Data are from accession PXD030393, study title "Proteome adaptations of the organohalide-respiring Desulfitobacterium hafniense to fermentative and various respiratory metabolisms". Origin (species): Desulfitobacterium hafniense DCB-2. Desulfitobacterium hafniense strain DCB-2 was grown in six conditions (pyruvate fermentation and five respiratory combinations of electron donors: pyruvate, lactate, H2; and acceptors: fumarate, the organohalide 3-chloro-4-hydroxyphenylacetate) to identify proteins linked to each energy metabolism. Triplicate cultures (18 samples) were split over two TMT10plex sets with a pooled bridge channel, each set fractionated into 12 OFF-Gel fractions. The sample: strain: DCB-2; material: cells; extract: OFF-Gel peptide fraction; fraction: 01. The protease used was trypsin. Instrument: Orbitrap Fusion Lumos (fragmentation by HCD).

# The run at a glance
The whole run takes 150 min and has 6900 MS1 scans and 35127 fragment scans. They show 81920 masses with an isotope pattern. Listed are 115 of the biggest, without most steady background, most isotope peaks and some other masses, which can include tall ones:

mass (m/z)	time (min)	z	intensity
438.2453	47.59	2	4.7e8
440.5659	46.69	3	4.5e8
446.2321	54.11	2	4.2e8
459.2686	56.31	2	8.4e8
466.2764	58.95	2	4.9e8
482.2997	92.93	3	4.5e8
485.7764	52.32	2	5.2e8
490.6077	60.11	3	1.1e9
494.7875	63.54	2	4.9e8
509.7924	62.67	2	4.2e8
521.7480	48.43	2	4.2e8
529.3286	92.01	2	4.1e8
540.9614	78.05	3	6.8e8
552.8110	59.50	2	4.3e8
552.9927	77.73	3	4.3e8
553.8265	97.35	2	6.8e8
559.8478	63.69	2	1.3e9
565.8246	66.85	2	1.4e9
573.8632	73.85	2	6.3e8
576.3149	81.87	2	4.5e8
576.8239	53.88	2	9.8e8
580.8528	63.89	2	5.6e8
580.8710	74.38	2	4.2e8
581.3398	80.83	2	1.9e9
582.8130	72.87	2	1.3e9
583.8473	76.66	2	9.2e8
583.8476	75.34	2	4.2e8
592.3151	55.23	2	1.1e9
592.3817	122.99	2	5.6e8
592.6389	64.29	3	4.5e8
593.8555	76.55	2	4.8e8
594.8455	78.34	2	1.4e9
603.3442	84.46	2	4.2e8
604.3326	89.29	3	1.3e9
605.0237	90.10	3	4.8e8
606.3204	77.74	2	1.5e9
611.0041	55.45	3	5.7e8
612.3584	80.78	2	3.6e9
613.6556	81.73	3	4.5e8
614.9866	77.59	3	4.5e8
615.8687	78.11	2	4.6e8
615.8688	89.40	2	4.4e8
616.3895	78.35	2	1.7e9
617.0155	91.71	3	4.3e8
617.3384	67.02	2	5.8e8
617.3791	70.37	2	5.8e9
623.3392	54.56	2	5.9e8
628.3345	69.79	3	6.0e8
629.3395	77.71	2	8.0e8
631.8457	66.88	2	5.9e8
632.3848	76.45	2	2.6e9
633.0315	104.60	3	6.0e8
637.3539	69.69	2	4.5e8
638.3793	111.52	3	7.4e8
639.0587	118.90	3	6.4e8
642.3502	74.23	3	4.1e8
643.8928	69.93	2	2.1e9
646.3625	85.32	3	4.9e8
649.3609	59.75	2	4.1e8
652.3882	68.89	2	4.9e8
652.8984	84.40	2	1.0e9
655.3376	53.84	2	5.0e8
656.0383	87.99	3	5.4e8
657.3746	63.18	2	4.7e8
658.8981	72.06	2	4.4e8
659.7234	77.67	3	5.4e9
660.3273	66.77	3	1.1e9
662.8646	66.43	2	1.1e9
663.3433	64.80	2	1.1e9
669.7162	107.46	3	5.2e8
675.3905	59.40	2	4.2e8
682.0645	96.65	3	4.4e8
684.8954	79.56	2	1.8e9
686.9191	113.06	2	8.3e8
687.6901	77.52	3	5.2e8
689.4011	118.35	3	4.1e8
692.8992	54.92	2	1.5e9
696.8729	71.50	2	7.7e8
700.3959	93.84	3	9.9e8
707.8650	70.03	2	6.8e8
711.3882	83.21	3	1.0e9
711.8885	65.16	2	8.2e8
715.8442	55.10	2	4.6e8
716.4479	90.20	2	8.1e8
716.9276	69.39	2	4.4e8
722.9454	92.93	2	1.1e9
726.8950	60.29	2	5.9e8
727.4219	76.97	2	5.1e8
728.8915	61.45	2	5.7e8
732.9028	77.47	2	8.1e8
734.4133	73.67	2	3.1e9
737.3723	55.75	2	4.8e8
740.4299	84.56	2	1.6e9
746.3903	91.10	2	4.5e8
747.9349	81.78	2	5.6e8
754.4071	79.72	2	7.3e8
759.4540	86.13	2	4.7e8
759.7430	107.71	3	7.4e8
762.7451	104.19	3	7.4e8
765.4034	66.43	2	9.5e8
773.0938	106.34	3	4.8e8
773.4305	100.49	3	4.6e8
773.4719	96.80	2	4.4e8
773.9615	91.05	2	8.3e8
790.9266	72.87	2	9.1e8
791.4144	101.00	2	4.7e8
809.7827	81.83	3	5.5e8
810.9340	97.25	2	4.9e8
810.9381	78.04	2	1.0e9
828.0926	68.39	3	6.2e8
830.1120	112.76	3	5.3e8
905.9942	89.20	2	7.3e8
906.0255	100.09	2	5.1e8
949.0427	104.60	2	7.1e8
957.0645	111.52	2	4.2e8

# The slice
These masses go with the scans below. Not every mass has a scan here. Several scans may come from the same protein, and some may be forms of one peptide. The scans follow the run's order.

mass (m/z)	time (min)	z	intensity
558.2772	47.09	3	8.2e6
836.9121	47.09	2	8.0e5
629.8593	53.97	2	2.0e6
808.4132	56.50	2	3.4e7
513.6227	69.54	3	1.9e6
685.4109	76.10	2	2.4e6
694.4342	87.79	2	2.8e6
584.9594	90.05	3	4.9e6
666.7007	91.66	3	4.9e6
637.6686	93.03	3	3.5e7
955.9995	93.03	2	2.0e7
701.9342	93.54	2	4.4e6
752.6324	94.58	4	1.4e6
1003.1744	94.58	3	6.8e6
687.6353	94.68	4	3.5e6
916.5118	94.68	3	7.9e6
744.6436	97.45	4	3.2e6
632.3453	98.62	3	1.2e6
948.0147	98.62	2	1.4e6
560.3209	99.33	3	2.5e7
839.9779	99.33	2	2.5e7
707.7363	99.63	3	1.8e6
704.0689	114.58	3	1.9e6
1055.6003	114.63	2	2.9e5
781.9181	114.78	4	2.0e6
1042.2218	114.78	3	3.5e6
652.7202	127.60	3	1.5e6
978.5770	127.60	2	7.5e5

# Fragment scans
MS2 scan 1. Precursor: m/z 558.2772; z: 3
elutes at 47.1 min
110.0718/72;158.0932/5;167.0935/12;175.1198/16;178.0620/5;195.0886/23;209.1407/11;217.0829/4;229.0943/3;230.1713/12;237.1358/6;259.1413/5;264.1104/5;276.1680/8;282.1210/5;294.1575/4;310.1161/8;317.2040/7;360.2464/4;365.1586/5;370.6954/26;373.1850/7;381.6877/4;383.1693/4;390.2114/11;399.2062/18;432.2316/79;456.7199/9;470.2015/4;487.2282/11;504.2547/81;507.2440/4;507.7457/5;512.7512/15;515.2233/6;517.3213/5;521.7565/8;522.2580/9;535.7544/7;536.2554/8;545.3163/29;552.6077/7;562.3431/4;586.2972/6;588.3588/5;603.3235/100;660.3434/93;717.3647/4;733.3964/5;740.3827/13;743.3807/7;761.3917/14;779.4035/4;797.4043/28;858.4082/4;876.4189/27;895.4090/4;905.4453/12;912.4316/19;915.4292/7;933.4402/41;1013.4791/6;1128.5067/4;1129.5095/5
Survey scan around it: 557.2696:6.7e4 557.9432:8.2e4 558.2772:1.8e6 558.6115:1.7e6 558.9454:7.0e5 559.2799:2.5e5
Best match: [+229.1629]-SDIDTN[+0.9840]GHVNNTR
Estimated probability: 0.99
Annotated peaks:
y_5 603.32
b_4 660.34
y_4 504.25
b_2 432.23
immonium H 110.07
b_7 933.44
b_3 545.32
y_7 797.40
b_6 876.42
y_6^2+ 370.70
internal-GH 195.09
y_8 912.43
y_7^2+ 399.21
y_1 175.12
b_5 761.39
y_6 740.38
internal-GH-28 167.09
a_7 905.45
tag ion 230.17
y_4-17 487.23
internal-HV-28 209.14
y_3 390.21
y_8^2+ 456.72
b_8^2+ isotope 536.26
internal-N[+0.9840]GH 310.12
y_2 276.17
b_8^2+ 535.75
b_7-18 915.43
b_5-18 743.38
y_3-17 373.19
b_1 317.20
internal-HV 237.14
y_9 1013.48
y_5-17 586.30
a_3 517.32
a_5 733.40
y_2-17 259.14
y_10 isotope 1129.51
y_1-17 158.09
internal-DT 217.08
internal-GHV 294.16
y_9^2+ 507.24
b_6-18 858.41
y_10 1128.51
y_8-17 895.41
internal-NN 229.09

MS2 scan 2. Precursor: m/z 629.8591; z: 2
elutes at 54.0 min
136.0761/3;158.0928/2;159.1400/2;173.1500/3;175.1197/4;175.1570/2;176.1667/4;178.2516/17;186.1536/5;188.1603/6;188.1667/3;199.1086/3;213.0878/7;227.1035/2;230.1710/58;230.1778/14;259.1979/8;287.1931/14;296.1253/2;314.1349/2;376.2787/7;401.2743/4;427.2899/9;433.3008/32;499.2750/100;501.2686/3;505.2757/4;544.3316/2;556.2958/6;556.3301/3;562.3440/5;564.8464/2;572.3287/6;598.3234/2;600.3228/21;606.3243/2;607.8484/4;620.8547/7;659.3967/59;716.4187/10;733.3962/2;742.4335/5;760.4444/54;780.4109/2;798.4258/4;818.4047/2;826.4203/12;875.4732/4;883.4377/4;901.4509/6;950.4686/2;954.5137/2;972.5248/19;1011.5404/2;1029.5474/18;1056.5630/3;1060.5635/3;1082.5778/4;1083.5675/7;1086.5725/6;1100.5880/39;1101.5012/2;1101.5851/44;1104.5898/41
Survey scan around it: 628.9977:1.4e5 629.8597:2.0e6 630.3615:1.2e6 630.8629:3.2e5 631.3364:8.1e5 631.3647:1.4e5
Best match: [+229.1629]-GPDTPEGK[+229.1629]
Estimated probability: 0.99
Annotated peaks:
b_3 499.28
y_4 659.40
tag ion 230.17
y_5 760.44
y_2 433.30
b_4 600.32
y_7 972.52
b_1 287.19
b_6 826.42
a_1 259.20
y_1 376.28
parent-18^2+ 620.85
internal-PD 213.09
a_4 572.33
y_5-18 742.43
y_3 562.34
a_6 798.43
y_6 875.47
b_7 883.44
internal-TP 199.11
y_3-18 544.33
y_7-18 954.51
internal-PE 227.10
internal-PDT 314.13
internal-PDT-18 296.13

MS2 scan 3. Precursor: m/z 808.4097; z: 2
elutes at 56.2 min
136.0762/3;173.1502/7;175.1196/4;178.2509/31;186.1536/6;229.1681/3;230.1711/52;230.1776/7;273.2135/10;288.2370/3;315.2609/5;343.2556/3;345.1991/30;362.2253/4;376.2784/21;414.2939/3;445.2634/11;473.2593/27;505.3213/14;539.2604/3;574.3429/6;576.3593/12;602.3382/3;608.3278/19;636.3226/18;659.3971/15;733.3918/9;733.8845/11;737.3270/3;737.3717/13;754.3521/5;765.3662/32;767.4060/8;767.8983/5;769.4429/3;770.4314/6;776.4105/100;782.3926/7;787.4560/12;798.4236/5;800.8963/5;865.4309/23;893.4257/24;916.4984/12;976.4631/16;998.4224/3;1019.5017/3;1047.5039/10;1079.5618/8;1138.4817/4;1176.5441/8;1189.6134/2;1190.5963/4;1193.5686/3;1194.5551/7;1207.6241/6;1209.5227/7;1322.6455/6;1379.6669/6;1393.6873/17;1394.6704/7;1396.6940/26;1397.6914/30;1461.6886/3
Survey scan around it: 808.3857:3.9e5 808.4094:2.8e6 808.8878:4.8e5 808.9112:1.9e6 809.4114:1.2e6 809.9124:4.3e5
Best match: [+229.1629]-DQYEQM[+15.9949]AEK[+229.1629]
Estimated probability: 0.99
Annotated peaks:
parent-64^2+ 776.41
tag ion 230.17
b_4 765.37
b_1 345.20
b_2 473.26
b_5 893.43
a_5 865.43
y_1 376.28
a_3 608.33
b_3 636.32
b_6-64 976.46
y_4-64 659.40
y_2 505.32
a_4 737.37
y_3 576.36
y_6-64 916.50
y_5-64 787.46
a_2 445.26
b_7-64 1047.50
b_8-64 1176.54
y_7-64 1079.56
y_8-64 1207.62
immonium Y 136.08

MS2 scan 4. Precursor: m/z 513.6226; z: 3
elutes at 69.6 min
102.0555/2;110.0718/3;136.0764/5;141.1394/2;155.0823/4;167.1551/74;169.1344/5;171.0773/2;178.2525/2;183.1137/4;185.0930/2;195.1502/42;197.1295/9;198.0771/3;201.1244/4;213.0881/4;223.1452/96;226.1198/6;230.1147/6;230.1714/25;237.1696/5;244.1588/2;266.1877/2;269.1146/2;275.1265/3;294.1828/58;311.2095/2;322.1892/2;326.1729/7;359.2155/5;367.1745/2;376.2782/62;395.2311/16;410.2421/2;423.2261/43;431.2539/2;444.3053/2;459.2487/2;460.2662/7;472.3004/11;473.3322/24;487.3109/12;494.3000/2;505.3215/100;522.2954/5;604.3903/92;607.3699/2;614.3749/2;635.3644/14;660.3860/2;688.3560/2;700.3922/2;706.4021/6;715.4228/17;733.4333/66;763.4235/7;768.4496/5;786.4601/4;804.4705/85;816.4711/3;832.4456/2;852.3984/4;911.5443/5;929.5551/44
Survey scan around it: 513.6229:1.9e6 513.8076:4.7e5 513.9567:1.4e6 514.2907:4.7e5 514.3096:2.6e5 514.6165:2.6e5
Best match: [+229.1629]-ELYAGSTDPK[+229.1629]
Estimated probability: 0.90
Annotated peaks:
y_1 376.28
tag ion 230.17
y_2 473.33
b_3 635.36
b_2 472.30
b_5 763.42
b_4 706.40
immonium Y 136.08
b_1 359.22
y_2^2+ 237.17
a_3 607.37
b_6-18 832.45
a_2 444.31
immonium E 102.06

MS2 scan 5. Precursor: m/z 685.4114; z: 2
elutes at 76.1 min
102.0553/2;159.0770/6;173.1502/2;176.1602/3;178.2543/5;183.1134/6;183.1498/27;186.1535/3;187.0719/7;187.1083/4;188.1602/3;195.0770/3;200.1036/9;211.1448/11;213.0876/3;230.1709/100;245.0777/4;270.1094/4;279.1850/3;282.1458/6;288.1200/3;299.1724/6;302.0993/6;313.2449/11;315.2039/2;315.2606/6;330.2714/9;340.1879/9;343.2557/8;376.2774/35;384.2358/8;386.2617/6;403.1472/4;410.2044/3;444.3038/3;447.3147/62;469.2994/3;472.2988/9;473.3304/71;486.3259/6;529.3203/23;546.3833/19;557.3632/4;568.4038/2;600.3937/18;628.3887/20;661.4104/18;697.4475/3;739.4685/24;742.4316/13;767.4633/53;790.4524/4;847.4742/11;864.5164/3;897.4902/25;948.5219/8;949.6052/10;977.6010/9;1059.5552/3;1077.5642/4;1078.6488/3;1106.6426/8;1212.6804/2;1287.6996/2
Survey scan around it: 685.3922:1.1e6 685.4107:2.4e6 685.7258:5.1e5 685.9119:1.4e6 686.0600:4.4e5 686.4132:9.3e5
Best match: [+229.1629]-LEGVPGDPK[+229.1629]
Estimated probability: 0.99
Annotated peaks:
tag ion 230.17
y_2 473.33
y_1 376.28
b_7 897.49
b_3 529.32
b_4 628.39
a_4 600.39
y_5 742.43
b_2 472.30
b_1 343.26
a_1 315.26
internal-PGD 270.11
a_2 444.30
immonium E 102.06

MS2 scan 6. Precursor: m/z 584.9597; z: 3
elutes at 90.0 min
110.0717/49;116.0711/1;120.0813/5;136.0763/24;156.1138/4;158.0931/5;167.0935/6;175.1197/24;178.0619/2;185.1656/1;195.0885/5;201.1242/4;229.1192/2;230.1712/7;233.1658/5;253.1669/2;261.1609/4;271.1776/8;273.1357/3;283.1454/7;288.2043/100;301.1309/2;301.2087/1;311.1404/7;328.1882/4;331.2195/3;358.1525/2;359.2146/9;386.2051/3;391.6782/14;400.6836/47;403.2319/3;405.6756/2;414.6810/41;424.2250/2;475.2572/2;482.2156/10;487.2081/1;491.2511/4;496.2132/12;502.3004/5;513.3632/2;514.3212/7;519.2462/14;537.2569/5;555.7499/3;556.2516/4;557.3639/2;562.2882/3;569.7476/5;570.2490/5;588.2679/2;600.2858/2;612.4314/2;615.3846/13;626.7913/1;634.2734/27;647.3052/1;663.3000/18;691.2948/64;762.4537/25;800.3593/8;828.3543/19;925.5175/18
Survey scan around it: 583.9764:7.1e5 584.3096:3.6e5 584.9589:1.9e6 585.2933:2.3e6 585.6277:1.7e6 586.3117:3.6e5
Best match: [+229.1629]-EC[+57.0215]N[+0.9840]GHYFLVDIR
Estimated probability: 0.99
Annotated peaks:
y_2 288.20
b_4 691.29
immonium H 110.07
b_5^2+ 414.68
b_3 634.27
y_6 762.45
immonium Y 136.08
y_1 175.12
b_5 828.35
y_7 925.52
a_4 663.30
b_2 519.25
y_5 615.38
b_6^2+ 496.21
b_1 359.21
y_2-17 271.18
a_5 800.36
internal-YF 311.14
tag ion 230.17
internal-YF-28 283.15
internal-GH-28 167.09
b_7^2+ isotope 570.25
b_7^2+ 569.75
internal-GH 195.09
immonium F 120.08
internal-FL-28 233.17
y_1-17 158.09
y_4 502.30
a_2 491.25
internal-FL 261.16
internal-DI-28 201.12
internal-LVD 328.19
y_3 403.23
internal-HY-28 273.14
a_1 331.22
y_3-17 386.21
internal-YFL 424.23
internal-FLVD 475.26
internal-HY 301.13
internal-GHY 358.15
b_5-18^2+ 405.68
internal-DI 229.12
b_6-18^2+ 487.21

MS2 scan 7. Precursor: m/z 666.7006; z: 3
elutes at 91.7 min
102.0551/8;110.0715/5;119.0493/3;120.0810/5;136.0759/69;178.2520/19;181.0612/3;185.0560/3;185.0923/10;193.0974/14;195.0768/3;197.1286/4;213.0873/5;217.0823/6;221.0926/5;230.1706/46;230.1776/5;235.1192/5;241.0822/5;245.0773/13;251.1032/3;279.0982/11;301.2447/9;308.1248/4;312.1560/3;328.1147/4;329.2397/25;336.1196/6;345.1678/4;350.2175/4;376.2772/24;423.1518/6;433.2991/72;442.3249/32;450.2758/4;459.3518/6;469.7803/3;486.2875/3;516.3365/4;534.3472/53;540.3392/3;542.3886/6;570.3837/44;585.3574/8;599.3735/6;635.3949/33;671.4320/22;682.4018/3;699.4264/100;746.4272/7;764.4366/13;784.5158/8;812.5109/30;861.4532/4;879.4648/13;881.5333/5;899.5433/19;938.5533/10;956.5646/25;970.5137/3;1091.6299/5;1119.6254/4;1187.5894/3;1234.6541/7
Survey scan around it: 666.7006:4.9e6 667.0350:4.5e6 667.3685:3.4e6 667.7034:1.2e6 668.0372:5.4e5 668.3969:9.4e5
Best match: [+229.1629]-VLQEISGYDETTGK[+229.1629]
Estimated probability: 0.99
Annotated peaks:
b_4 699.43
y_2 433.30
immonium Y 136.08
y_3 534.35
tag ion 230.17
b_3 570.38
y_4 635.39
b_2 442.32
b_5 812.51
b_1 329.24
b_7 956.56
y_1 376.28
a_4 671.43
b_6 899.54
internal-GY-28 193.10
y_6 879.46
internal-DE 245.08
y_5 764.44
internal-YD 279.10
b_7-18 938.55
a_1 301.24
a_5 784.52
immonium E 102.06
b_9 1234.65
y_5-18 746.43
internal-DE-28 217.08
internal-SGYD 423.15
internal-GYD 336.12
a_3 542.39
a_8 1091.63
internal-GY 221.09
b_6-18 881.53
y_3-18 516.34
b_8 1119.63
internal-SGY 308.12
y_6-18 861.45
internal-YD-28 251.10
b_4-17 682.40

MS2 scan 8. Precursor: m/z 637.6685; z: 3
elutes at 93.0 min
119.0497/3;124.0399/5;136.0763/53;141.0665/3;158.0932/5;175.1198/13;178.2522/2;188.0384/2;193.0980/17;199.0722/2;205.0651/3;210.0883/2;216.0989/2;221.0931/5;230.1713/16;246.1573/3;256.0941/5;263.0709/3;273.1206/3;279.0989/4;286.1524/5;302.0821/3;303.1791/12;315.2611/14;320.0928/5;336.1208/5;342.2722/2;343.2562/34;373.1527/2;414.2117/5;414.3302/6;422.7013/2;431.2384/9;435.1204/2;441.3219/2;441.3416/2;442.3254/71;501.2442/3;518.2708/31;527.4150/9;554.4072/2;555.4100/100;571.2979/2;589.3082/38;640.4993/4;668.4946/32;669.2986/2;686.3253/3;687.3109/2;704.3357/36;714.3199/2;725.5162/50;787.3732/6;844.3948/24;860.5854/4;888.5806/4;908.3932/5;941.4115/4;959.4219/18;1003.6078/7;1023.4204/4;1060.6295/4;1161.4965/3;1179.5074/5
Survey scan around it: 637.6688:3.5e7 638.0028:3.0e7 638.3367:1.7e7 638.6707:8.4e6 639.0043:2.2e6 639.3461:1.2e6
Best match: [+229.1629]-IVLIGYDGM[+15.9949]DASQGAR
Estimated probability: 0.99
Annotated peaks:
b_3 555.41
b_2 442.33
immonium Y 136.08
b_5 725.52
y_6 589.31
y_7 704.34
b_1 343.26
b_4 668.49
y_5 518.27
y_9-64 844.39
y_10-64 959.42
internal-GY-28 193.10
tag ion 230.17
a_1 315.26
y_1 175.12
y_3 303.18
y_4 431.24
a_3 527.42
b_7 1003.61
y_8-64 787.37
a_2 414.33
y_1-17 158.09
internal-GYD 336.12
y_4-17 414.21
internal-GY 221.09
internal-DGM[+15.9949] 320.09
y_12-64 1179.51
y_3-17 286.15
y_9 908.39
internal-YD 279.10
b_8 1060.63
y_10 1023.42
b_6 888.58
a_4 640.50
a_6 860.59
y_5-17 501.24
internal-SQG 273.12
internal-M[+15.9949]D 263.07
internal-GM[+15.9949] 205.07
y_7-18 686.33
y_2 246.16
y_7-17 687.31
y_6-18 571.30
internal-SQ 216.10
internal-DGM[+15.9949]D 435.12

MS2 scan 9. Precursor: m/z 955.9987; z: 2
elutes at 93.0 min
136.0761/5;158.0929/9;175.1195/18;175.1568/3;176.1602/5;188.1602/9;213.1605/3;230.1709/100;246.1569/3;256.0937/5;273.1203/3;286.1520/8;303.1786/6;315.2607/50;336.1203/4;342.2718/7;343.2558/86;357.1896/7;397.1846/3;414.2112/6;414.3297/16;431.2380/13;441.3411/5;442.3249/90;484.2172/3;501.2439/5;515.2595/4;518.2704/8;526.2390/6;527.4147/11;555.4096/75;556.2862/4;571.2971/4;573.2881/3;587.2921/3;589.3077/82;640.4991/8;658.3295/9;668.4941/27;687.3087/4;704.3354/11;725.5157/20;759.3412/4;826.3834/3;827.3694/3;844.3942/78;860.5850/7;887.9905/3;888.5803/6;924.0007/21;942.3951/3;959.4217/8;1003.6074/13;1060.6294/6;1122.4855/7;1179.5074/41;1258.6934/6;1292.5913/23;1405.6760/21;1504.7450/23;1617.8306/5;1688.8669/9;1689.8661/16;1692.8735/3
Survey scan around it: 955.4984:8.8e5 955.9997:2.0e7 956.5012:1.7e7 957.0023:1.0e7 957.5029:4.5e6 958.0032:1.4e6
The same neutral mass as scan 8, in a different charge state and at about the same time. The peaks in common include that scan's b_8, y_1, y_2, y_3, y_4, y_5, y_6 and y_7.
Best match: [+229.1629]-IVLIGYDGM[+15.9949]DASQGAR
Estimated probability: 0.99
Annotated peaks:
tag ion 230.17
b_2 442.32
b_1 343.26
y_6 589.31
y_9-64 844.39
b_3 555.41
a_1 315.26
y_12-64 1179.51
b_4 668.49
y_13-64 1292.59
y_15-64 1504.75
parent-64^2+ 924.00
y_14-64 1405.68
b_5 725.52
y_1 175.12
a_2 414.33
b_7 1003.61
y_4 431.24
y_7 704.34
a_3 527.41
y_1-17 158.09
a_4 640.50
y_5 518.27
y_3-17 286.15
y_10-64 959.42
y_11-64 1122.49
a_6 860.59
y_3 303.18
b_10-64 1258.69
b_8 1060.63
y_4-17 414.21
b_6 888.58
y_5-17 501.24
immonium Y 136.08
y_6-18 571.30
internal-GYD 336.12
y_7-17 687.31
internal-VL 213.16
internal-SQG 273.12
y_2 246.16

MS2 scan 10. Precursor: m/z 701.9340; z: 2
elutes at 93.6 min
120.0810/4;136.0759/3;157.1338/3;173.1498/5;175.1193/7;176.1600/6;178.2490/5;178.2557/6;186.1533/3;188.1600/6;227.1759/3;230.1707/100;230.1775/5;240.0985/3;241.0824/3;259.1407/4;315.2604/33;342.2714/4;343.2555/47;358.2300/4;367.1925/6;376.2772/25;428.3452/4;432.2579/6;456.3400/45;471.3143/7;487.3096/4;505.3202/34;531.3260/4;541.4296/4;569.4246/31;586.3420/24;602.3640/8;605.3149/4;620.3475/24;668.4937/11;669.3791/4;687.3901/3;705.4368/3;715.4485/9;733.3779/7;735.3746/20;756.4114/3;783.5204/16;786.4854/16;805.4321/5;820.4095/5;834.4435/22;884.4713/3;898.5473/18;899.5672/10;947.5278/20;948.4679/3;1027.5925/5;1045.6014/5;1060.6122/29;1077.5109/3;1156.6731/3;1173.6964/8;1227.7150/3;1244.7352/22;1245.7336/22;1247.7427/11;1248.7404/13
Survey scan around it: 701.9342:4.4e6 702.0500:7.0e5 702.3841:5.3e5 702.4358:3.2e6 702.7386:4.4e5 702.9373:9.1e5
Best match: [+229.1629]-ILLVDDEK[+229.1629]
Estimated probability: 0.99
Annotated peaks:
tag ion 230.17
b_1 343.26
b_2 456.34
y_2 505.32
a_1 315.26
b_3 569.42
y_7 1060.61
y_1 376.28
y_3 620.35
y_5 834.44
y_6 947.53
y_4 735.37
b_6 898.55
b_5 783.52
b_4 668.49
b_7 1027.59
a_3 541.43
a_2 428.35
y_2-18 487.31
internal-LL 227.18

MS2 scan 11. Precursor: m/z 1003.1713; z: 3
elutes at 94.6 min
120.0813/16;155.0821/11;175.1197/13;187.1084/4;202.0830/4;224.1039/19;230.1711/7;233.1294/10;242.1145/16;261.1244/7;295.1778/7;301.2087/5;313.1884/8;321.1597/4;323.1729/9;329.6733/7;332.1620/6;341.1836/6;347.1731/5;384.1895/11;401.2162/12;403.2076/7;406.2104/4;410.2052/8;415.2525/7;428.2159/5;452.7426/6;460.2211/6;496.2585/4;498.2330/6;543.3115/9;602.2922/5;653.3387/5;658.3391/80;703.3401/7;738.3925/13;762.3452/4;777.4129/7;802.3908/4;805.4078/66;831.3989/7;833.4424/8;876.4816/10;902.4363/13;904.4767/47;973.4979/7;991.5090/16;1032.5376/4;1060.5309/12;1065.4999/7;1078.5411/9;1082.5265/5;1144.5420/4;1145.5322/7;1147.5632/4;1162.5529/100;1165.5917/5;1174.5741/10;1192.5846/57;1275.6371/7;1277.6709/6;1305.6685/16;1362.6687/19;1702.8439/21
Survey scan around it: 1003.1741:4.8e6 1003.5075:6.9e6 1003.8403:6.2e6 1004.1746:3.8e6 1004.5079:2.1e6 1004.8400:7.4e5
Best match: [+229.1629]-ANQDFVSSNIPGSVSIPYAQTSNPER
Estimated probability: 0.99
Annotated peaks:
y_10 1162.55
b_4 658.34
b_5 805.41
b_9 1192.58
b_6 904.48
y_16 1702.84
internal-PGS-18 224.10
y_12 1362.67
immonium F 120.08
internal-PGS 242.11
b_7 991.51
b_10 1305.67
y_8 902.44
y_1 175.12
y_3 401.22
b_8-18 1060.53
y_3-17 384.19
internal-PG 155.08
b_9-18 1174.57
internal-PY-28 233.13
a_6 876.48
b_8 1078.54
b_3 543.31
a_5 777.41
y_11 1275.64
y_6 703.34
internal-PY 261.12
y_9 1065.50
y_10-17 1145.53
b_7-18 973.50
b_2 415.25
tag ion 230.17
y_7 831.40
internal-PYA 332.16
internal-PYAQ 460.22
internal-PGSV 341.18
a_10 1277.67
y_4-17 498.23
y_5 602.29
b_1 301.21
internal-PGSVS 428.22
internal-VS 187.11
internal-SN 202.08
y_10-18 1144.54

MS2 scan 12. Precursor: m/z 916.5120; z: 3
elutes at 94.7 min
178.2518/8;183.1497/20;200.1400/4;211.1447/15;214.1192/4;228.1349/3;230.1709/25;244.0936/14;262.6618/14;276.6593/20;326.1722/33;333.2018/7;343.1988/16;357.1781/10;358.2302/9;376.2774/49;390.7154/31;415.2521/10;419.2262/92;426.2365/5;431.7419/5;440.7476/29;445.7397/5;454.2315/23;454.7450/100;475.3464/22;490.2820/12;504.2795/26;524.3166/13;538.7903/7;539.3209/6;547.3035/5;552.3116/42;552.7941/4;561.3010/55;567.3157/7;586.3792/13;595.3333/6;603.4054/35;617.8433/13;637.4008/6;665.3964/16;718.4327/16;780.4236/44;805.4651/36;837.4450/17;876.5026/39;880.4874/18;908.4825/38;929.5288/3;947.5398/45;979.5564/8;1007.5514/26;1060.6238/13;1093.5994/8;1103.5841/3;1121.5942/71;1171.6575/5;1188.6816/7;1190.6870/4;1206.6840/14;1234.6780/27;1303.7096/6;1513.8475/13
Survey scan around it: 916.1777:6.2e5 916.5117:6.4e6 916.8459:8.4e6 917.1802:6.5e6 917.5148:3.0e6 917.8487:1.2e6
Best match: [+229.1629]-QGHLDGAVNIPLDQLAASDQVK[+229.1629]
Estimated probability: 0.99
Annotated peaks:
b_7^2+ 454.75
b_6^2+ 419.23
b_9 1121.59
b_9^2+ 561.30
y_1 376.28
y_7 947.54
b_5 780.42
b_3 552.31
y_6 876.50
b_7 908.48
y_5 805.47
y_3 603.41
internal-PLD 326.17
b_5^2+ 390.72
b_10 1234.68
b_8^2+ 504.28
b_8 1007.55
tag ion 230.17
internal-PLDQ 454.23
y_2 475.35
b_3^2+ 276.66
internal-IP-28 183.15
a_7 880.49
b_6 837.45
b_4 665.40
internal-LAAS 343.20
y_4 718.43
internal-IP 211.14
a_10 1206.68
internal-DQ 244.09
y_12 1513.85
a_3 524.32
b_10^2+ 617.84
y_3-17 586.38
y_8 1060.62
b_2 415.25
internal-LDQ 357.18
b_1 358.23
a_9 1093.60
a_8 979.56
b_4^2+ 333.20
internal-PLDQL 567.32
y_9 1188.68
y_10 1303.71
a_4 637.40
y_9-17 1171.66
b_7-18^2+ 445.74
internal-VN 214.12
internal-NI-28 200.14
b_9-18 1103.58
y_7-18 929.53
internal-NI 228.13

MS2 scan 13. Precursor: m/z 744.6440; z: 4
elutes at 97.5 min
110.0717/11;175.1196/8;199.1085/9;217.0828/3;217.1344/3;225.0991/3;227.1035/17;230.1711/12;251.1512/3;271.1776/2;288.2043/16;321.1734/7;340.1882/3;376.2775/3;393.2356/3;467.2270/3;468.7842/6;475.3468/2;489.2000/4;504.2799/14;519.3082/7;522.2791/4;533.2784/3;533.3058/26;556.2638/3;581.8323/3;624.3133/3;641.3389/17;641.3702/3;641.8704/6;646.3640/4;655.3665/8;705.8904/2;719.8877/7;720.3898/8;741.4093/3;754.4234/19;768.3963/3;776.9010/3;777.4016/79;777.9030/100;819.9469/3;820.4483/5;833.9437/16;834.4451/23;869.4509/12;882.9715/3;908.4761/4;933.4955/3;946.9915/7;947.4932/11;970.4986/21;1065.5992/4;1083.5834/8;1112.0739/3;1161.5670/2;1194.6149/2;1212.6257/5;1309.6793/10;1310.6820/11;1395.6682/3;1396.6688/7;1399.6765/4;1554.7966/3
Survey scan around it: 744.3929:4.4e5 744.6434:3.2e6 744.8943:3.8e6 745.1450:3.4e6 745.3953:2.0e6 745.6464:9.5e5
Best match: [+229.1629]-YEGK[+229.1629]EPFEDLPEITDIHSEIR
Estimated probability: 0.99
Annotated peaks:
b_9^2+ isotope 777.90
b_9^2+ 777.40
b_5^2+ 533.31
b_10^2+ isotope 834.45
y_8 970.50
y_6 754.42
y_5 641.34
internal-EP 227.10
b_10^2+ 833.94
y_2 288.20
y_4 504.28
tag ion 230.17
y_7 869.45
b_12^2+ isotope 947.49
immonium H 110.07
y_11 isotope 1310.68
y_11 1309.68
internal-EP-28 199.11
y_9 1083.58
y_1 175.12
b_7^2+ 655.37
b_8^2+ isotope 720.39
b_8^2+ 719.89
b_12^2+ 946.99
y_5^2+ 321.17
b_4^2+ 468.78
y_10 1212.63
b_2 522.28
internal-PFED 489.20
b_5 1065.60
b_7-18^2+ 646.36
internal-LPE 340.19
internal-TDIH 467.23
internal-HS 225.10
internal-TD 217.08
b_1 393.24
b_9-18^2+ 768.40
internal-IH 251.15
b_6^2+ 581.83
internal-PEITD 556.26
y_5-17 624.31
y_2-17 271.18
y_10-18 1194.61

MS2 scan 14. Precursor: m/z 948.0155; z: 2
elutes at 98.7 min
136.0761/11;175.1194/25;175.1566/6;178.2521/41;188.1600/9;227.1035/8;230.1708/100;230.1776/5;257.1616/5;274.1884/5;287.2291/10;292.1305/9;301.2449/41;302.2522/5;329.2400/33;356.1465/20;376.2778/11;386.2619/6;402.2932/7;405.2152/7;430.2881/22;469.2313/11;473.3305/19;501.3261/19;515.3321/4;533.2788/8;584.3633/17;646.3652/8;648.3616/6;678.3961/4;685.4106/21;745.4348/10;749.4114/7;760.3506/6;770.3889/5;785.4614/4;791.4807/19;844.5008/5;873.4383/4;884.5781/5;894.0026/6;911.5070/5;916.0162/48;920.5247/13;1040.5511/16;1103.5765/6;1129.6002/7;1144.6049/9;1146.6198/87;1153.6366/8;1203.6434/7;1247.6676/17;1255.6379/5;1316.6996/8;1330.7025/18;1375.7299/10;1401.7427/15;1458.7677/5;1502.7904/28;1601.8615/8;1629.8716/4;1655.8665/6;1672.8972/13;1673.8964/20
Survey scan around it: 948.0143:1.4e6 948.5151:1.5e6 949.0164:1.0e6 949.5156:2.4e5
Best match: [+229.1629]-VTAM[+15.9949]TPEELYQIVR
Estimated probability: 0.99
Annotated peaks:
tag ion 230.17
y_9 1146.62
parent-64^2+ 916.02
a_1 301.24
b_1 329.24
y_13-64 1502.79
y_1 175.12
b_2 430.29
b_5-64 685.41
internal-PEE 356.15
a_3 473.33
y_6 791.48
b_3 501.33
y_11-64 1330.70
b_4-64 584.36
y_10 1247.67
b_8-64 1040.55
y_12-64 1401.74
y_7 920.52
internal-PEEL 469.23
immonium Y 136.08
b_9-64 1153.64
b_10-64 1316.70
b_5 749.41
a_2 402.29
internal-LYQ 405.22
y_9-17 1129.60
b_4 648.36
internal-PEELYQ 760.35
b_7-64 911.51
y_2 274.19
y_2-17 257.16
y_5 678.40
y_4 515.33

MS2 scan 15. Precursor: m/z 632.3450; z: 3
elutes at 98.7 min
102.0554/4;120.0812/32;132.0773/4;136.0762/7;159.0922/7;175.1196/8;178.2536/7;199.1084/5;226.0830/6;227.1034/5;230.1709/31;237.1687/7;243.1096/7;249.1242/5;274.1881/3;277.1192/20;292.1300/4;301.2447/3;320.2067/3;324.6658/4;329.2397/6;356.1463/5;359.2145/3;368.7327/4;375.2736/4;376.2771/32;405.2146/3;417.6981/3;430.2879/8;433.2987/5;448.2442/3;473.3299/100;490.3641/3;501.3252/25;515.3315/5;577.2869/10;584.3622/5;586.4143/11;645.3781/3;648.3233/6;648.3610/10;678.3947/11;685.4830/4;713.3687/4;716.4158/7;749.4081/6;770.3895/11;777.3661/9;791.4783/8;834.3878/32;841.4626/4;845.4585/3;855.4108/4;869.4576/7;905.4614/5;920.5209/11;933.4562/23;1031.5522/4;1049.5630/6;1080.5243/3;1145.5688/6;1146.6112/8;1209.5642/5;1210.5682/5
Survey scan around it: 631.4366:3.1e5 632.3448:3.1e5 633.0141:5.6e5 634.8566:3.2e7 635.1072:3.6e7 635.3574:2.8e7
The same neutral mass as scan 14, at another charge and at about the same time. The peaks in common include that scan's b_5, y_1, y_2, y_4, y_5, y_6, y_7 and y_9.
Best match: [+229.1629]-VTAM[+15.9949]TPEELYQIVR
Estimated probability: 0.99
Annotated peaks:
a_3 473.33
tag ion 230.17
b_3 501.33
y_7 920.52
y_5 678.39
b_4 648.36
y_1 175.12
y_9 1146.61
b_2 430.29
y_6 791.48
immonium Y 136.08
b_1 329.24
y_8 1049.56
b_5 749.41
internal-PEE 356.15
y_4 515.33
b_4-64 584.36
immonium E 102.06
y_8-18 1031.55
internal-LYQ 405.21
a_1 301.24
y_2 274.19

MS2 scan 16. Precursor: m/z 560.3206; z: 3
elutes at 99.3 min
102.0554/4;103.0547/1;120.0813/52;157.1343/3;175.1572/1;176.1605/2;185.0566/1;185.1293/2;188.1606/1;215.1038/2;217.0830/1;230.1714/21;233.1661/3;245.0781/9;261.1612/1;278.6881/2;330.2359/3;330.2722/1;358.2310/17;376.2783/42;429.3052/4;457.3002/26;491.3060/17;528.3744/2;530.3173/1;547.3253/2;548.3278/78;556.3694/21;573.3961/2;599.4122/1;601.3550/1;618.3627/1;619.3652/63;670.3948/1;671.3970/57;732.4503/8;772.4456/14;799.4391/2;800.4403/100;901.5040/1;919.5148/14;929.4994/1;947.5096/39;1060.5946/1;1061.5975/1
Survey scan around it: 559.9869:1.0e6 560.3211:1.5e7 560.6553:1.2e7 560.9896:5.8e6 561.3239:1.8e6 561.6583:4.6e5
Best match: [+229.1629]-QVVDEFLAGDK[+229.1629]
Estimated probability: 0.99
Annotated peaks:
b_5 800.44
y_3 548.33
y_4 619.37
b_4 671.40
immonium F 120.08
y_1 376.28
b_6 947.51
b_2 457.30
b_3 556.37
tag ion 230.17
b_1 358.23
y_2 491.31
a_5 772.45
a_6 919.51
internal-DE 245.08
y_5 732.45
a_2 429.31
immonium E 102.06
internal-LA-28 157.13
a_1 330.24
internal-FL-28 233.17
internal-VD 215.10
internal-LA 185.13
a_3 528.37
b_7 isotope 1061.60
y_3-18 530.32
b_6-18 929.50
y_4-18 601.36
b_7 1060.59
internal-DE-28 217.08
internal-FL 261.16

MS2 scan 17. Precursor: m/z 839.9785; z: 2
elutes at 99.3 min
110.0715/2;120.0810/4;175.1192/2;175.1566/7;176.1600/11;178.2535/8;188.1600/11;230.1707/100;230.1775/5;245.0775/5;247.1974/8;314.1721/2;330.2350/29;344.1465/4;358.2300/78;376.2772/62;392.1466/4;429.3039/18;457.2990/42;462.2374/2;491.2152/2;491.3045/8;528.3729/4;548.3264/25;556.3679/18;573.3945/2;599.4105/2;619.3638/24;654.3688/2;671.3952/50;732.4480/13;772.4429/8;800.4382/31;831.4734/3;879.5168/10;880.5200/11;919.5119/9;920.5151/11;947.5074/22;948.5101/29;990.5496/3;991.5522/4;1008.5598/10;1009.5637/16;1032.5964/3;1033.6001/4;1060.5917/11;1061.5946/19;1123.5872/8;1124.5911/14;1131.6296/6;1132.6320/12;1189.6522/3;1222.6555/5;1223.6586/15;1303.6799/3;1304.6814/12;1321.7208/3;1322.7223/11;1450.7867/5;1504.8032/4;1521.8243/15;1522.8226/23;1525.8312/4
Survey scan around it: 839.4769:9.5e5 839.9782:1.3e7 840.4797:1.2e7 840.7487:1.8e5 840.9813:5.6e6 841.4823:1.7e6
Same neutral mass as scan 16, at another charge and at about the same time. Shared peaks include that scan's b_5, b_6, b_7, y_1, y_2, y_3, y_4 and y_5.
Best match: [+229.1629]-QVVDEFLAGDK[+229.1629]
Estimated probability: 0.99
Annotated peaks:
tag ion 230.17
b_1 358.23
y_1 376.28
b_4 671.40
b_2 457.30
b_5 800.44
a_1 330.24
y_3 548.33
y_4 619.36
b_6 947.51
a_2 429.30
b_3 556.37
y_5 732.45
y_6 isotope 880.52
b_7 1060.59
y_6 879.52
y_7 1008.56
a_6 919.51
y_8 1123.59
y_2 491.30
a_5 772.44
b_8 1131.63
y_9 1222.66
internal-DE 245.08
immonium F 120.08
internal-DEF 392.15
internal-VDE 344.15
a_3 528.37
y_7-18 990.55
y_10 1321.72
b_10 1303.68
a_7 1032.60
b_4-17 654.37
internal-VDEF 491.22
internal-VVD 314.17

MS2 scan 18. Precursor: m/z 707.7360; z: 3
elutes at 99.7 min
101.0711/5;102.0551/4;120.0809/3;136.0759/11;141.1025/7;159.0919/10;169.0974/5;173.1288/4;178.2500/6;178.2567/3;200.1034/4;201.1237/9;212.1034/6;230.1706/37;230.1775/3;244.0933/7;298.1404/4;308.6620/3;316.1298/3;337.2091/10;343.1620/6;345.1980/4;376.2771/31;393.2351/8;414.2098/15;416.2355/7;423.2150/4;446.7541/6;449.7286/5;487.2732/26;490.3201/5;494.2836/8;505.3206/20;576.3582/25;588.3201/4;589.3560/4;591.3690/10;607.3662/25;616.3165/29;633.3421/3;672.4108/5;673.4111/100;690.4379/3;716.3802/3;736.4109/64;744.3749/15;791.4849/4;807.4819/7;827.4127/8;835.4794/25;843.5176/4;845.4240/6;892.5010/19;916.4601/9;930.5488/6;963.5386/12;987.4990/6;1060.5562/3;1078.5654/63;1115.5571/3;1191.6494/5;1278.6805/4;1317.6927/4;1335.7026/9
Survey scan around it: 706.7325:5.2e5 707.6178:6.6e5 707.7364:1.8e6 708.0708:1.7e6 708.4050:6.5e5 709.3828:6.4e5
Best match: [+229.1629]-YTLEVGADISGIPAEK[+229.1629]
Estimated probability: 0.99
Annotated peaks:
y_4 673.41
b_4 736.41
b_8 1078.57
tag ion 230.17
y_1 376.28
b_5 835.48
y_3 576.36
b_3 607.37
y_2 505.32
b_6 892.50
b_7 963.54
immonium Y 136.08
y_4^2+ 337.21
b_11 1335.70
internal-IS 201.12
b_2 494.28
b_1 393.24
internal-PA-28 141.10
a_5 807.48
internal-GAD 244.09
internal-VGAD 343.16
y_7 930.55
internal-PA 169.10
b_9 1191.65
b_11-18 1317.69
internal-PAE 298.14
immonium E 102.06
y_6 843.52
internal-IS-28 173.13
b_3-18 589.36
b_10 1278.68
b_8-18 1060.56

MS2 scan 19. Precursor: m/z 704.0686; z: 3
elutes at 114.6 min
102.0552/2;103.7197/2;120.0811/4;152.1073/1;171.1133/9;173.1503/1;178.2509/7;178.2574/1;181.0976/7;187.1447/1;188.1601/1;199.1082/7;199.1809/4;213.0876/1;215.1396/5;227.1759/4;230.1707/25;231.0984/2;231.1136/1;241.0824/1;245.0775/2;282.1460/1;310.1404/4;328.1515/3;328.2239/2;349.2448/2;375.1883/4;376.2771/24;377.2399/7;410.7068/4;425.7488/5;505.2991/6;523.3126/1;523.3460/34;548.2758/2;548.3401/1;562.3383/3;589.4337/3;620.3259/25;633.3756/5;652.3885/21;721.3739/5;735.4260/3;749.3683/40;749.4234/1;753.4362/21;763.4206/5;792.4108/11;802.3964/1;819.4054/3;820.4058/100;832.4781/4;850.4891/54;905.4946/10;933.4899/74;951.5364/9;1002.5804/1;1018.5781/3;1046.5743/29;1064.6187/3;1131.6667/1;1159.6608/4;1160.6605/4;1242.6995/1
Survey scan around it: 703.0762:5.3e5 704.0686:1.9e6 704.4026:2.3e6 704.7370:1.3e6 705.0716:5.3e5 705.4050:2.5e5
Best match: [+229.1629]-FQDEAILLTPTEFK[+229.1629]
Estimated probability: 0.99
Annotated peaks:
b_5 820.41
b_6 933.49
y_5 850.49
b_4 749.37
y_2 523.35
b_7 1046.57
b_3 620.33
tag ion 230.17
y_1 376.28
y_4 753.44
y_3 652.39
a_5 792.41
a_6 905.49
y_6 951.54
internal-TP-28 171.11
internal-TP-18 181.10
b_1 377.24
internal-TP 199.11
b_2 505.30
a_4 721.37
internal-LT 215.14
y_5^2+ 425.75
internal-PTE-18 310.14
b_8 isotope 1160.66
internal-IL 227.18
internal-IL-28 199.18
b_8 1159.66
y_5-18 832.48
immonium F 120.08
a_7 1018.58
y_4-18 735.43
internal-PTE 328.15
y_7 1064.62
internal-LLT 328.22
internal-DE 245.08
immonium E 102.06
a_1 349.24
internal-TE 231.10
internal-LT-28 187.14
a_8 1131.67
b_9-18 1242.70
internal-TE-18 213.09
b_5-18 802.40

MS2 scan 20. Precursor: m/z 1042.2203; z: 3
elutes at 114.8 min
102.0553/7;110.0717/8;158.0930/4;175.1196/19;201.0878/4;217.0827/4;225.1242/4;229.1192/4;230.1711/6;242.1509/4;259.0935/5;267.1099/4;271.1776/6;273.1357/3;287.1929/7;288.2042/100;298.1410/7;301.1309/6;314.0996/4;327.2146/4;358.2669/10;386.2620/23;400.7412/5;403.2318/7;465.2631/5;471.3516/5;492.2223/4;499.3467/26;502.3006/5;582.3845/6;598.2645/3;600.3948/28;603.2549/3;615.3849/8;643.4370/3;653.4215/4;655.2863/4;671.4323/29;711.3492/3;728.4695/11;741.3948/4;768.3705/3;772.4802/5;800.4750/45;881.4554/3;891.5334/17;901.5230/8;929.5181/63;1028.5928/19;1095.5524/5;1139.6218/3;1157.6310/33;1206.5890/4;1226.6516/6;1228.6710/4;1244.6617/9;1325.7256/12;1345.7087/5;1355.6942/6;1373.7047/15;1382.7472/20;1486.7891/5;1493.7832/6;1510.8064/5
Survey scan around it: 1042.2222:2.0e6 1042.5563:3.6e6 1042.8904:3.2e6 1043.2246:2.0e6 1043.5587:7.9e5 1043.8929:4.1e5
Best match: [+229.1629]-GVITAEELDSELQQGPAEHYLLVDIR
Estimated probability: 0.99
Annotated peaks:
y_2 288.20
b_7 929.52
b_6 800.48
b_9 1157.63
b_5 671.43
b_4 600.39
b_3 499.35
b_2 386.26
y_12 1382.75
y_8 1028.59
y_1 175.12
y_7 891.53
b_11 1373.70
y_11 1325.73
y_6 728.47
a_2 358.27
b_10 1244.66
y_5 615.38
a_7 901.52
immonium H 110.07
immonium E 102.06
b_1 287.19
y_3 403.23
internal-PAE 298.14
b_11-18 1355.69
y_13-17 1493.78
internal-HY 301.13
b_4-18 582.38
b_10-18 1226.65
tag ion 230.17
y_2-17 271.18
internal-EE 259.09
a_6 772.48
y_13 1510.81
b_12 1486.79
a_11 1345.71
a_3 471.35
y_4 502.30
b_5-18 653.42
internal-LQ 242.15
internal-SE 217.08
internal-LD 229.12
internal-EH 267.11
internal-AE 201.09
y_1-17 158.09
y_10 1228.67
internal-HY-28 273.14
a_5 643.44
b_9-18 1139.62
internal-PAEHY 598.26
internal-PAEHYL 711.35

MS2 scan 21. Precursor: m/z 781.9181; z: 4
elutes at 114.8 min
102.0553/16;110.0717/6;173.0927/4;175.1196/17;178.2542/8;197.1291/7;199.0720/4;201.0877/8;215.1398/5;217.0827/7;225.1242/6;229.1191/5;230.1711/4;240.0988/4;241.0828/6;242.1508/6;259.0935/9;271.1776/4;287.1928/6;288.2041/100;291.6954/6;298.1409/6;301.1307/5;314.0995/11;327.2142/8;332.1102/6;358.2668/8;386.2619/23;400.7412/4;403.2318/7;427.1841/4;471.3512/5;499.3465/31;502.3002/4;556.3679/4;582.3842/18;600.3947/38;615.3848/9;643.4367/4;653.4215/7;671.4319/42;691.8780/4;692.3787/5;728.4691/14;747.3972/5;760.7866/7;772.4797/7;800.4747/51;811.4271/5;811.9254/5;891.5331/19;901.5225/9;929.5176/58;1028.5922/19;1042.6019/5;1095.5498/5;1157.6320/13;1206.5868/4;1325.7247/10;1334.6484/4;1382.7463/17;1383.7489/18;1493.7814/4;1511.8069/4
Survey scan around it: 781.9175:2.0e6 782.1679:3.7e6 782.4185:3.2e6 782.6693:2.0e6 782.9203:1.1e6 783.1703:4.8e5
Same neutral mass as scan 20, at another charge and at about the same time. Shared peaks include that scan's y_3, y_4, y_5, y_6, y_7, y_8, y_11 and y_12.
Best match: [+229.1629]-GVITAEELDSELQQGPAEHYLLVDIR
Estimated probability: 0.99
Annotated peaks:
y_2 288.20
b_7 929.52
b_6 800.47
b_5 671.43
b_4 600.39
b_3 499.35
b_2 386.26
y_7 891.53
y_8 1028.59
y_12 isotope 1383.75
b_4-18 582.38
y_1 175.12
y_12 1382.75
immonium E 102.06
y_6 728.47
b_9 1157.63
internal-DSE-18 314.10
y_11 1325.72
y_5 615.38
a_7 901.52
internal-EE 259.09
internal-AE 201.09
a_2 358.27
internal-SE 217.08
a_6 772.48
internal-IT-18 197.13
y_3 403.23
b_5-18 653.42
internal-LQ 242.15
internal-PAE 298.14
internal-DSE 332.11
b_1 287.19
immonium H 110.07
internal-EE-18 241.08
y_14-17^2+ isotope 811.93
b_8 1042.60
y_12^2+ isotope 692.38
y_13-17^2+ 747.40
internal-HY 301.13
y_14-17^2+ 811.43
internal-LD 229.12
a_3 471.35
internal-IT 215.14
y_2-17 271.18
a_5 643.44
y_4 502.30
internal-SE-18 199.07
tag ion 230.17
internal-TA 173.09
y_13-17 1493.78
y_12^2+ 691.88

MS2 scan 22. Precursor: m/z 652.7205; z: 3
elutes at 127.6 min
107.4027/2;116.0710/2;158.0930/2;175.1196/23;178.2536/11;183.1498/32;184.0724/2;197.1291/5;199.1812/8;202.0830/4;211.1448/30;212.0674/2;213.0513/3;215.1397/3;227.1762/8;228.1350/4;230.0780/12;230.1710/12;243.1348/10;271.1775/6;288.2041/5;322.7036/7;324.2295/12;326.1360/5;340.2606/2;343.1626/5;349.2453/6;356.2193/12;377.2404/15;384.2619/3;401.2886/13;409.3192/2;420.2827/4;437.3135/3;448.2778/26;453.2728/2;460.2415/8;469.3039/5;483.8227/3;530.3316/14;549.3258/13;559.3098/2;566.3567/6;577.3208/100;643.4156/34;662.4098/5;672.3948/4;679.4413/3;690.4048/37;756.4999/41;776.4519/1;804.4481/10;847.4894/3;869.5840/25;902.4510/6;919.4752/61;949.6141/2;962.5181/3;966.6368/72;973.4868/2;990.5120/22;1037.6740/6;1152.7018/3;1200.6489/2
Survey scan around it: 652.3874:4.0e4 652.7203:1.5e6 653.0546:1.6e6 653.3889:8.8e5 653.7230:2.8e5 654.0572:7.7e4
Best match: [+229.1629]-FAEINDAPLILELIR
Estimated probability: 0.99
Annotated peaks:
b_3 577.32
y_8 966.64
b_6 919.48
y_6 756.50
b_4 690.40
y_5 643.42
internal-PL-28 183.15
internal-PL 211.14
b_2 448.28
y_7 869.58
y_1 175.12
b_7 990.51
b_1 377.24
y_4 530.33
a_3 549.33
y_3 401.29
internal-ND 230.08
internal-PLI 324.23
internal-ILE 356.22
tag ion 230.17
internal-EI 243.13
b_5 804.45
internal-LI-28 199.18
internal-LI 227.18
b_6-17 902.45
a_1 349.25
y_2-17 271.18
y_9 1037.67
internal-PLILE 566.36
internal-IND 343.16
a_4 662.41
internal-LILE 469.30
y_2 288.20
b_4-18 672.39
internal-IN 228.14
internal-ND-28 202.08
a_2 420.28
y_3-17 384.26
y_10 1152.70
internal-PLILEL 679.44
internal-PLIL 437.31
a_7 962.52
internal-EI-28 215.14
y_8^2+ 483.82
y_1-17 158.09
b_7-17 973.49
y_8-17 949.61
b_3-18 559.31
internal-LIL 340.26
b_9 1200.65
a_5 776.45

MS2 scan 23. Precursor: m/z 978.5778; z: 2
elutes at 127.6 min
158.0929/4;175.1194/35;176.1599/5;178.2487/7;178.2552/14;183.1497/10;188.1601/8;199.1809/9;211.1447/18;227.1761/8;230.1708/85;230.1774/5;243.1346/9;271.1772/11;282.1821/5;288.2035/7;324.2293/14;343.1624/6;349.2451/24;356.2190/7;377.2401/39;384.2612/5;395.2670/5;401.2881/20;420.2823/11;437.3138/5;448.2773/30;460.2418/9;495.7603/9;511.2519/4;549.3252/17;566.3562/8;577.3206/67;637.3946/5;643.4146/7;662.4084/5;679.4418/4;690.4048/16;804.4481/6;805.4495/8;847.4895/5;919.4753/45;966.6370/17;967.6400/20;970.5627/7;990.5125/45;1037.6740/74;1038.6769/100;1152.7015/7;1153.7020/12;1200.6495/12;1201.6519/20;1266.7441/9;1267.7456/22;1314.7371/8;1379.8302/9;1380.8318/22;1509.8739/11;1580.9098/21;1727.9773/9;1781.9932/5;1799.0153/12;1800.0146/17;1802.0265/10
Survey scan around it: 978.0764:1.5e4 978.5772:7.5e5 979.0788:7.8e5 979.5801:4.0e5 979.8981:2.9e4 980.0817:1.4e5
Same neutral mass as scan 22, in a different charge state and at about the same time. Recurring here: scan 22's b_9, y_1, y_2, y_3, y_5, y_8, y_9 and y_10.
Best match: [+229.1629]-FAEINDAPLILELIR
Estimated probability: 0.99
Annotated peaks:
tag ion 230.17
y_9 1037.67
b_3 577.32
b_6 919.48
b_7 990.51
b_1 377.24
y_1 175.12
b_2 448.28
a_1 349.25
y_8 isotope 967.64
y_3 401.29
internal-PL 211.14
a_3 549.33
y_8 966.64
b_4 690.40
internal-PLI 324.23
b_9 1200.65
a_2 420.28
y_2-17 271.18
internal-PL-28 183.15
y_12 1379.83
internal-EI 243.13
internal-LI-28 199.18
y_11 1266.74
internal-PLILE 566.36
internal-LI 227.18
internal-ILE 356.22
y_2 288.20
y_10 1152.70
y_5 643.41
b_5 804.45
internal-IND 343.16
a_4 662.41
internal-APLI 395.27
internal-APL 282.18
y_3-17 384.26
internal-PLIL 437.31
internal-PLILEL 679.44
y_1-17 158.09

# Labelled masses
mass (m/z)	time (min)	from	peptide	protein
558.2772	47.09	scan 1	[+229.1629]-SDIDTN[+0.9840]GHVNNTR	Acyl-ACP thioesterase (B8G1D8)
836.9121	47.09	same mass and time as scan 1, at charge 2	[+229.1629]-SDIDTN[+0.9840]GHVNNTR	Acyl-ACP thioesterase (B8G1D8)
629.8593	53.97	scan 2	[+229.1629]-GPDTPEGK[+229.1629]	Formate dehydrogenase, alpha subunit (B8FUK6)
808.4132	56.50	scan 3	[+229.1629]-DQYEQM[+15.9949]AEK[+229.1629]	KRT16 of Homo sapiens (or a close relative), a contaminant
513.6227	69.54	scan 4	[+229.1629]-ELYAGSTDPK[+229.1629]	Formate dehydrogenase, alpha subunit (B8FUK6)
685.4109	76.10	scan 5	[+229.1629]-LEGVPGDPK[+229.1629]	Stage 0 sporulation protein A homolog (B8G2A5)
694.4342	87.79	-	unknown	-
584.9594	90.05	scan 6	[+229.1629]-EC[+57.0215]N[+0.9840]GHYFLVDIR	Rhodanese domain protein (B8FP35)
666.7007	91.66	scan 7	[+229.1629]-VLQEISGYDETTGK[+229.1629]	Formate dehydrogenase, alpha subunit (B8FUK6)
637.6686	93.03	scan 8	[+229.1629]-IVLIGYDGM[+15.9949]DASQGAR	Rhodanese domain protein (B8FP35)
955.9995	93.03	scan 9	[+229.1629]-IVLIGYDGM[+15.9949]DASQGAR	Rhodanese domain protein (B8FP35)
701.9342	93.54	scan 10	[+229.1629]-ILLVDDEK[+229.1629]	Stage 0 sporulation protein A homolog (B8G2A5)
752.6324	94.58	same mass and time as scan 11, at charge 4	[+229.1629]-ANQDFVSSNIPGSVSIPYAQTSNPER	Rhodanese domain protein (B8FP35)
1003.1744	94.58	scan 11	[+229.1629]-ANQDFVSSNIPGSVSIPYAQTSNPER	Rhodanese domain protein (B8FP35)
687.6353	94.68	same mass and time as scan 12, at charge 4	[+229.1629]-QGHLDGAVNIPLDQLAASDQVK[+229.1629]	Rhodanese domain protein (B8FP35)
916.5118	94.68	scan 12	[+229.1629]-QGHLDGAVNIPLDQLAASDQVK[+229.1629]	Rhodanese domain protein (B8FP35)
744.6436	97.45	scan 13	[+229.1629]-YEGK[+229.1629]EPFEDLPEITDIHSEIR	Acyl-ACP thioesterase (B8G1D8)
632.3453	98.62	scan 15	[+229.1629]-VTAM[+15.9949]TPEELYQIVR	Rhodanese domain protein (B8FP35)
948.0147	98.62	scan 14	[+229.1629]-VTAM[+15.9949]TPEELYQIVR	Rhodanese domain protein (B8FP35)
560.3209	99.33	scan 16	[+229.1629]-QVVDEFLAGDK[+229.1629]	Rhodanese domain protein (B8FP35)
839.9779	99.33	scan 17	[+229.1629]-QVVDEFLAGDK[+229.1629]	Rhodanese domain protein (B8FP35)
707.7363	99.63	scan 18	[+229.1629]-YTLEVGADISGIPAEK[+229.1629]	Formate dehydrogenase, alpha subunit (B8FUK6)
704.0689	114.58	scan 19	[+229.1629]-FQDEAILLTPTEFK[+229.1629]	Stage 0 sporulation protein A homolog (B8G2A5)
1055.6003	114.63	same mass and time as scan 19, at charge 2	[+229.1629]-FQDEAILLTPTEFK[+229.1629]	Stage 0 sporulation protein A homolog (B8G2A5)
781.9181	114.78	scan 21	[+229.1629]-GVITAEELDSELQQGPAEHYLLVDIR	Rhodanese domain protein (B8FP35)
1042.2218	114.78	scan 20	[+229.1629]-GVITAEELDSELQQGPAEHYLLVDIR	Rhodanese domain protein (B8FP35)
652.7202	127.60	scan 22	[+229.1629]-FAEINDAPLILELIR	GCN5-related N-acetyltransferase (B8FPS0)
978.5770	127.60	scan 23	[+229.1629]-FAEINDAPLILELIR	GCN5-related N-acetyltransferase (B8FPS0)

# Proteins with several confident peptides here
- Scans 1 and 13: 2 peptides of Acyl-ACP thioesterase (Dhaf_3168, B8G1D8). These scans cover residues 136-156 and 162-174 of its 247 residues.
- Scans 2, 4, 7 and 18: 4 peptides of Formate dehydrogenase, alpha subunit (Dhaf_4271, B8FUK6). These scans cover residues 365-380, 645-654, 674-687 and 791-798 of its 1016 residues.
- Scans 5, 10 and 19: 3 peptides of Stage 0 sporulation protein A homolog (Dhaf_1367, B8G2A5). These scans cover residues 3-10, 146-159 and 204-212 of its 230 residues.
- Scans 6, 8, 9, 11, 12, 14, 15, 16, 17, 20 and 21: 7 peptides of Rhodanese domain protein (Dhaf_1508, B8FP35). These scans cover residues 50-112, 219-244, 251-272 and 280-295 of its 352 residues.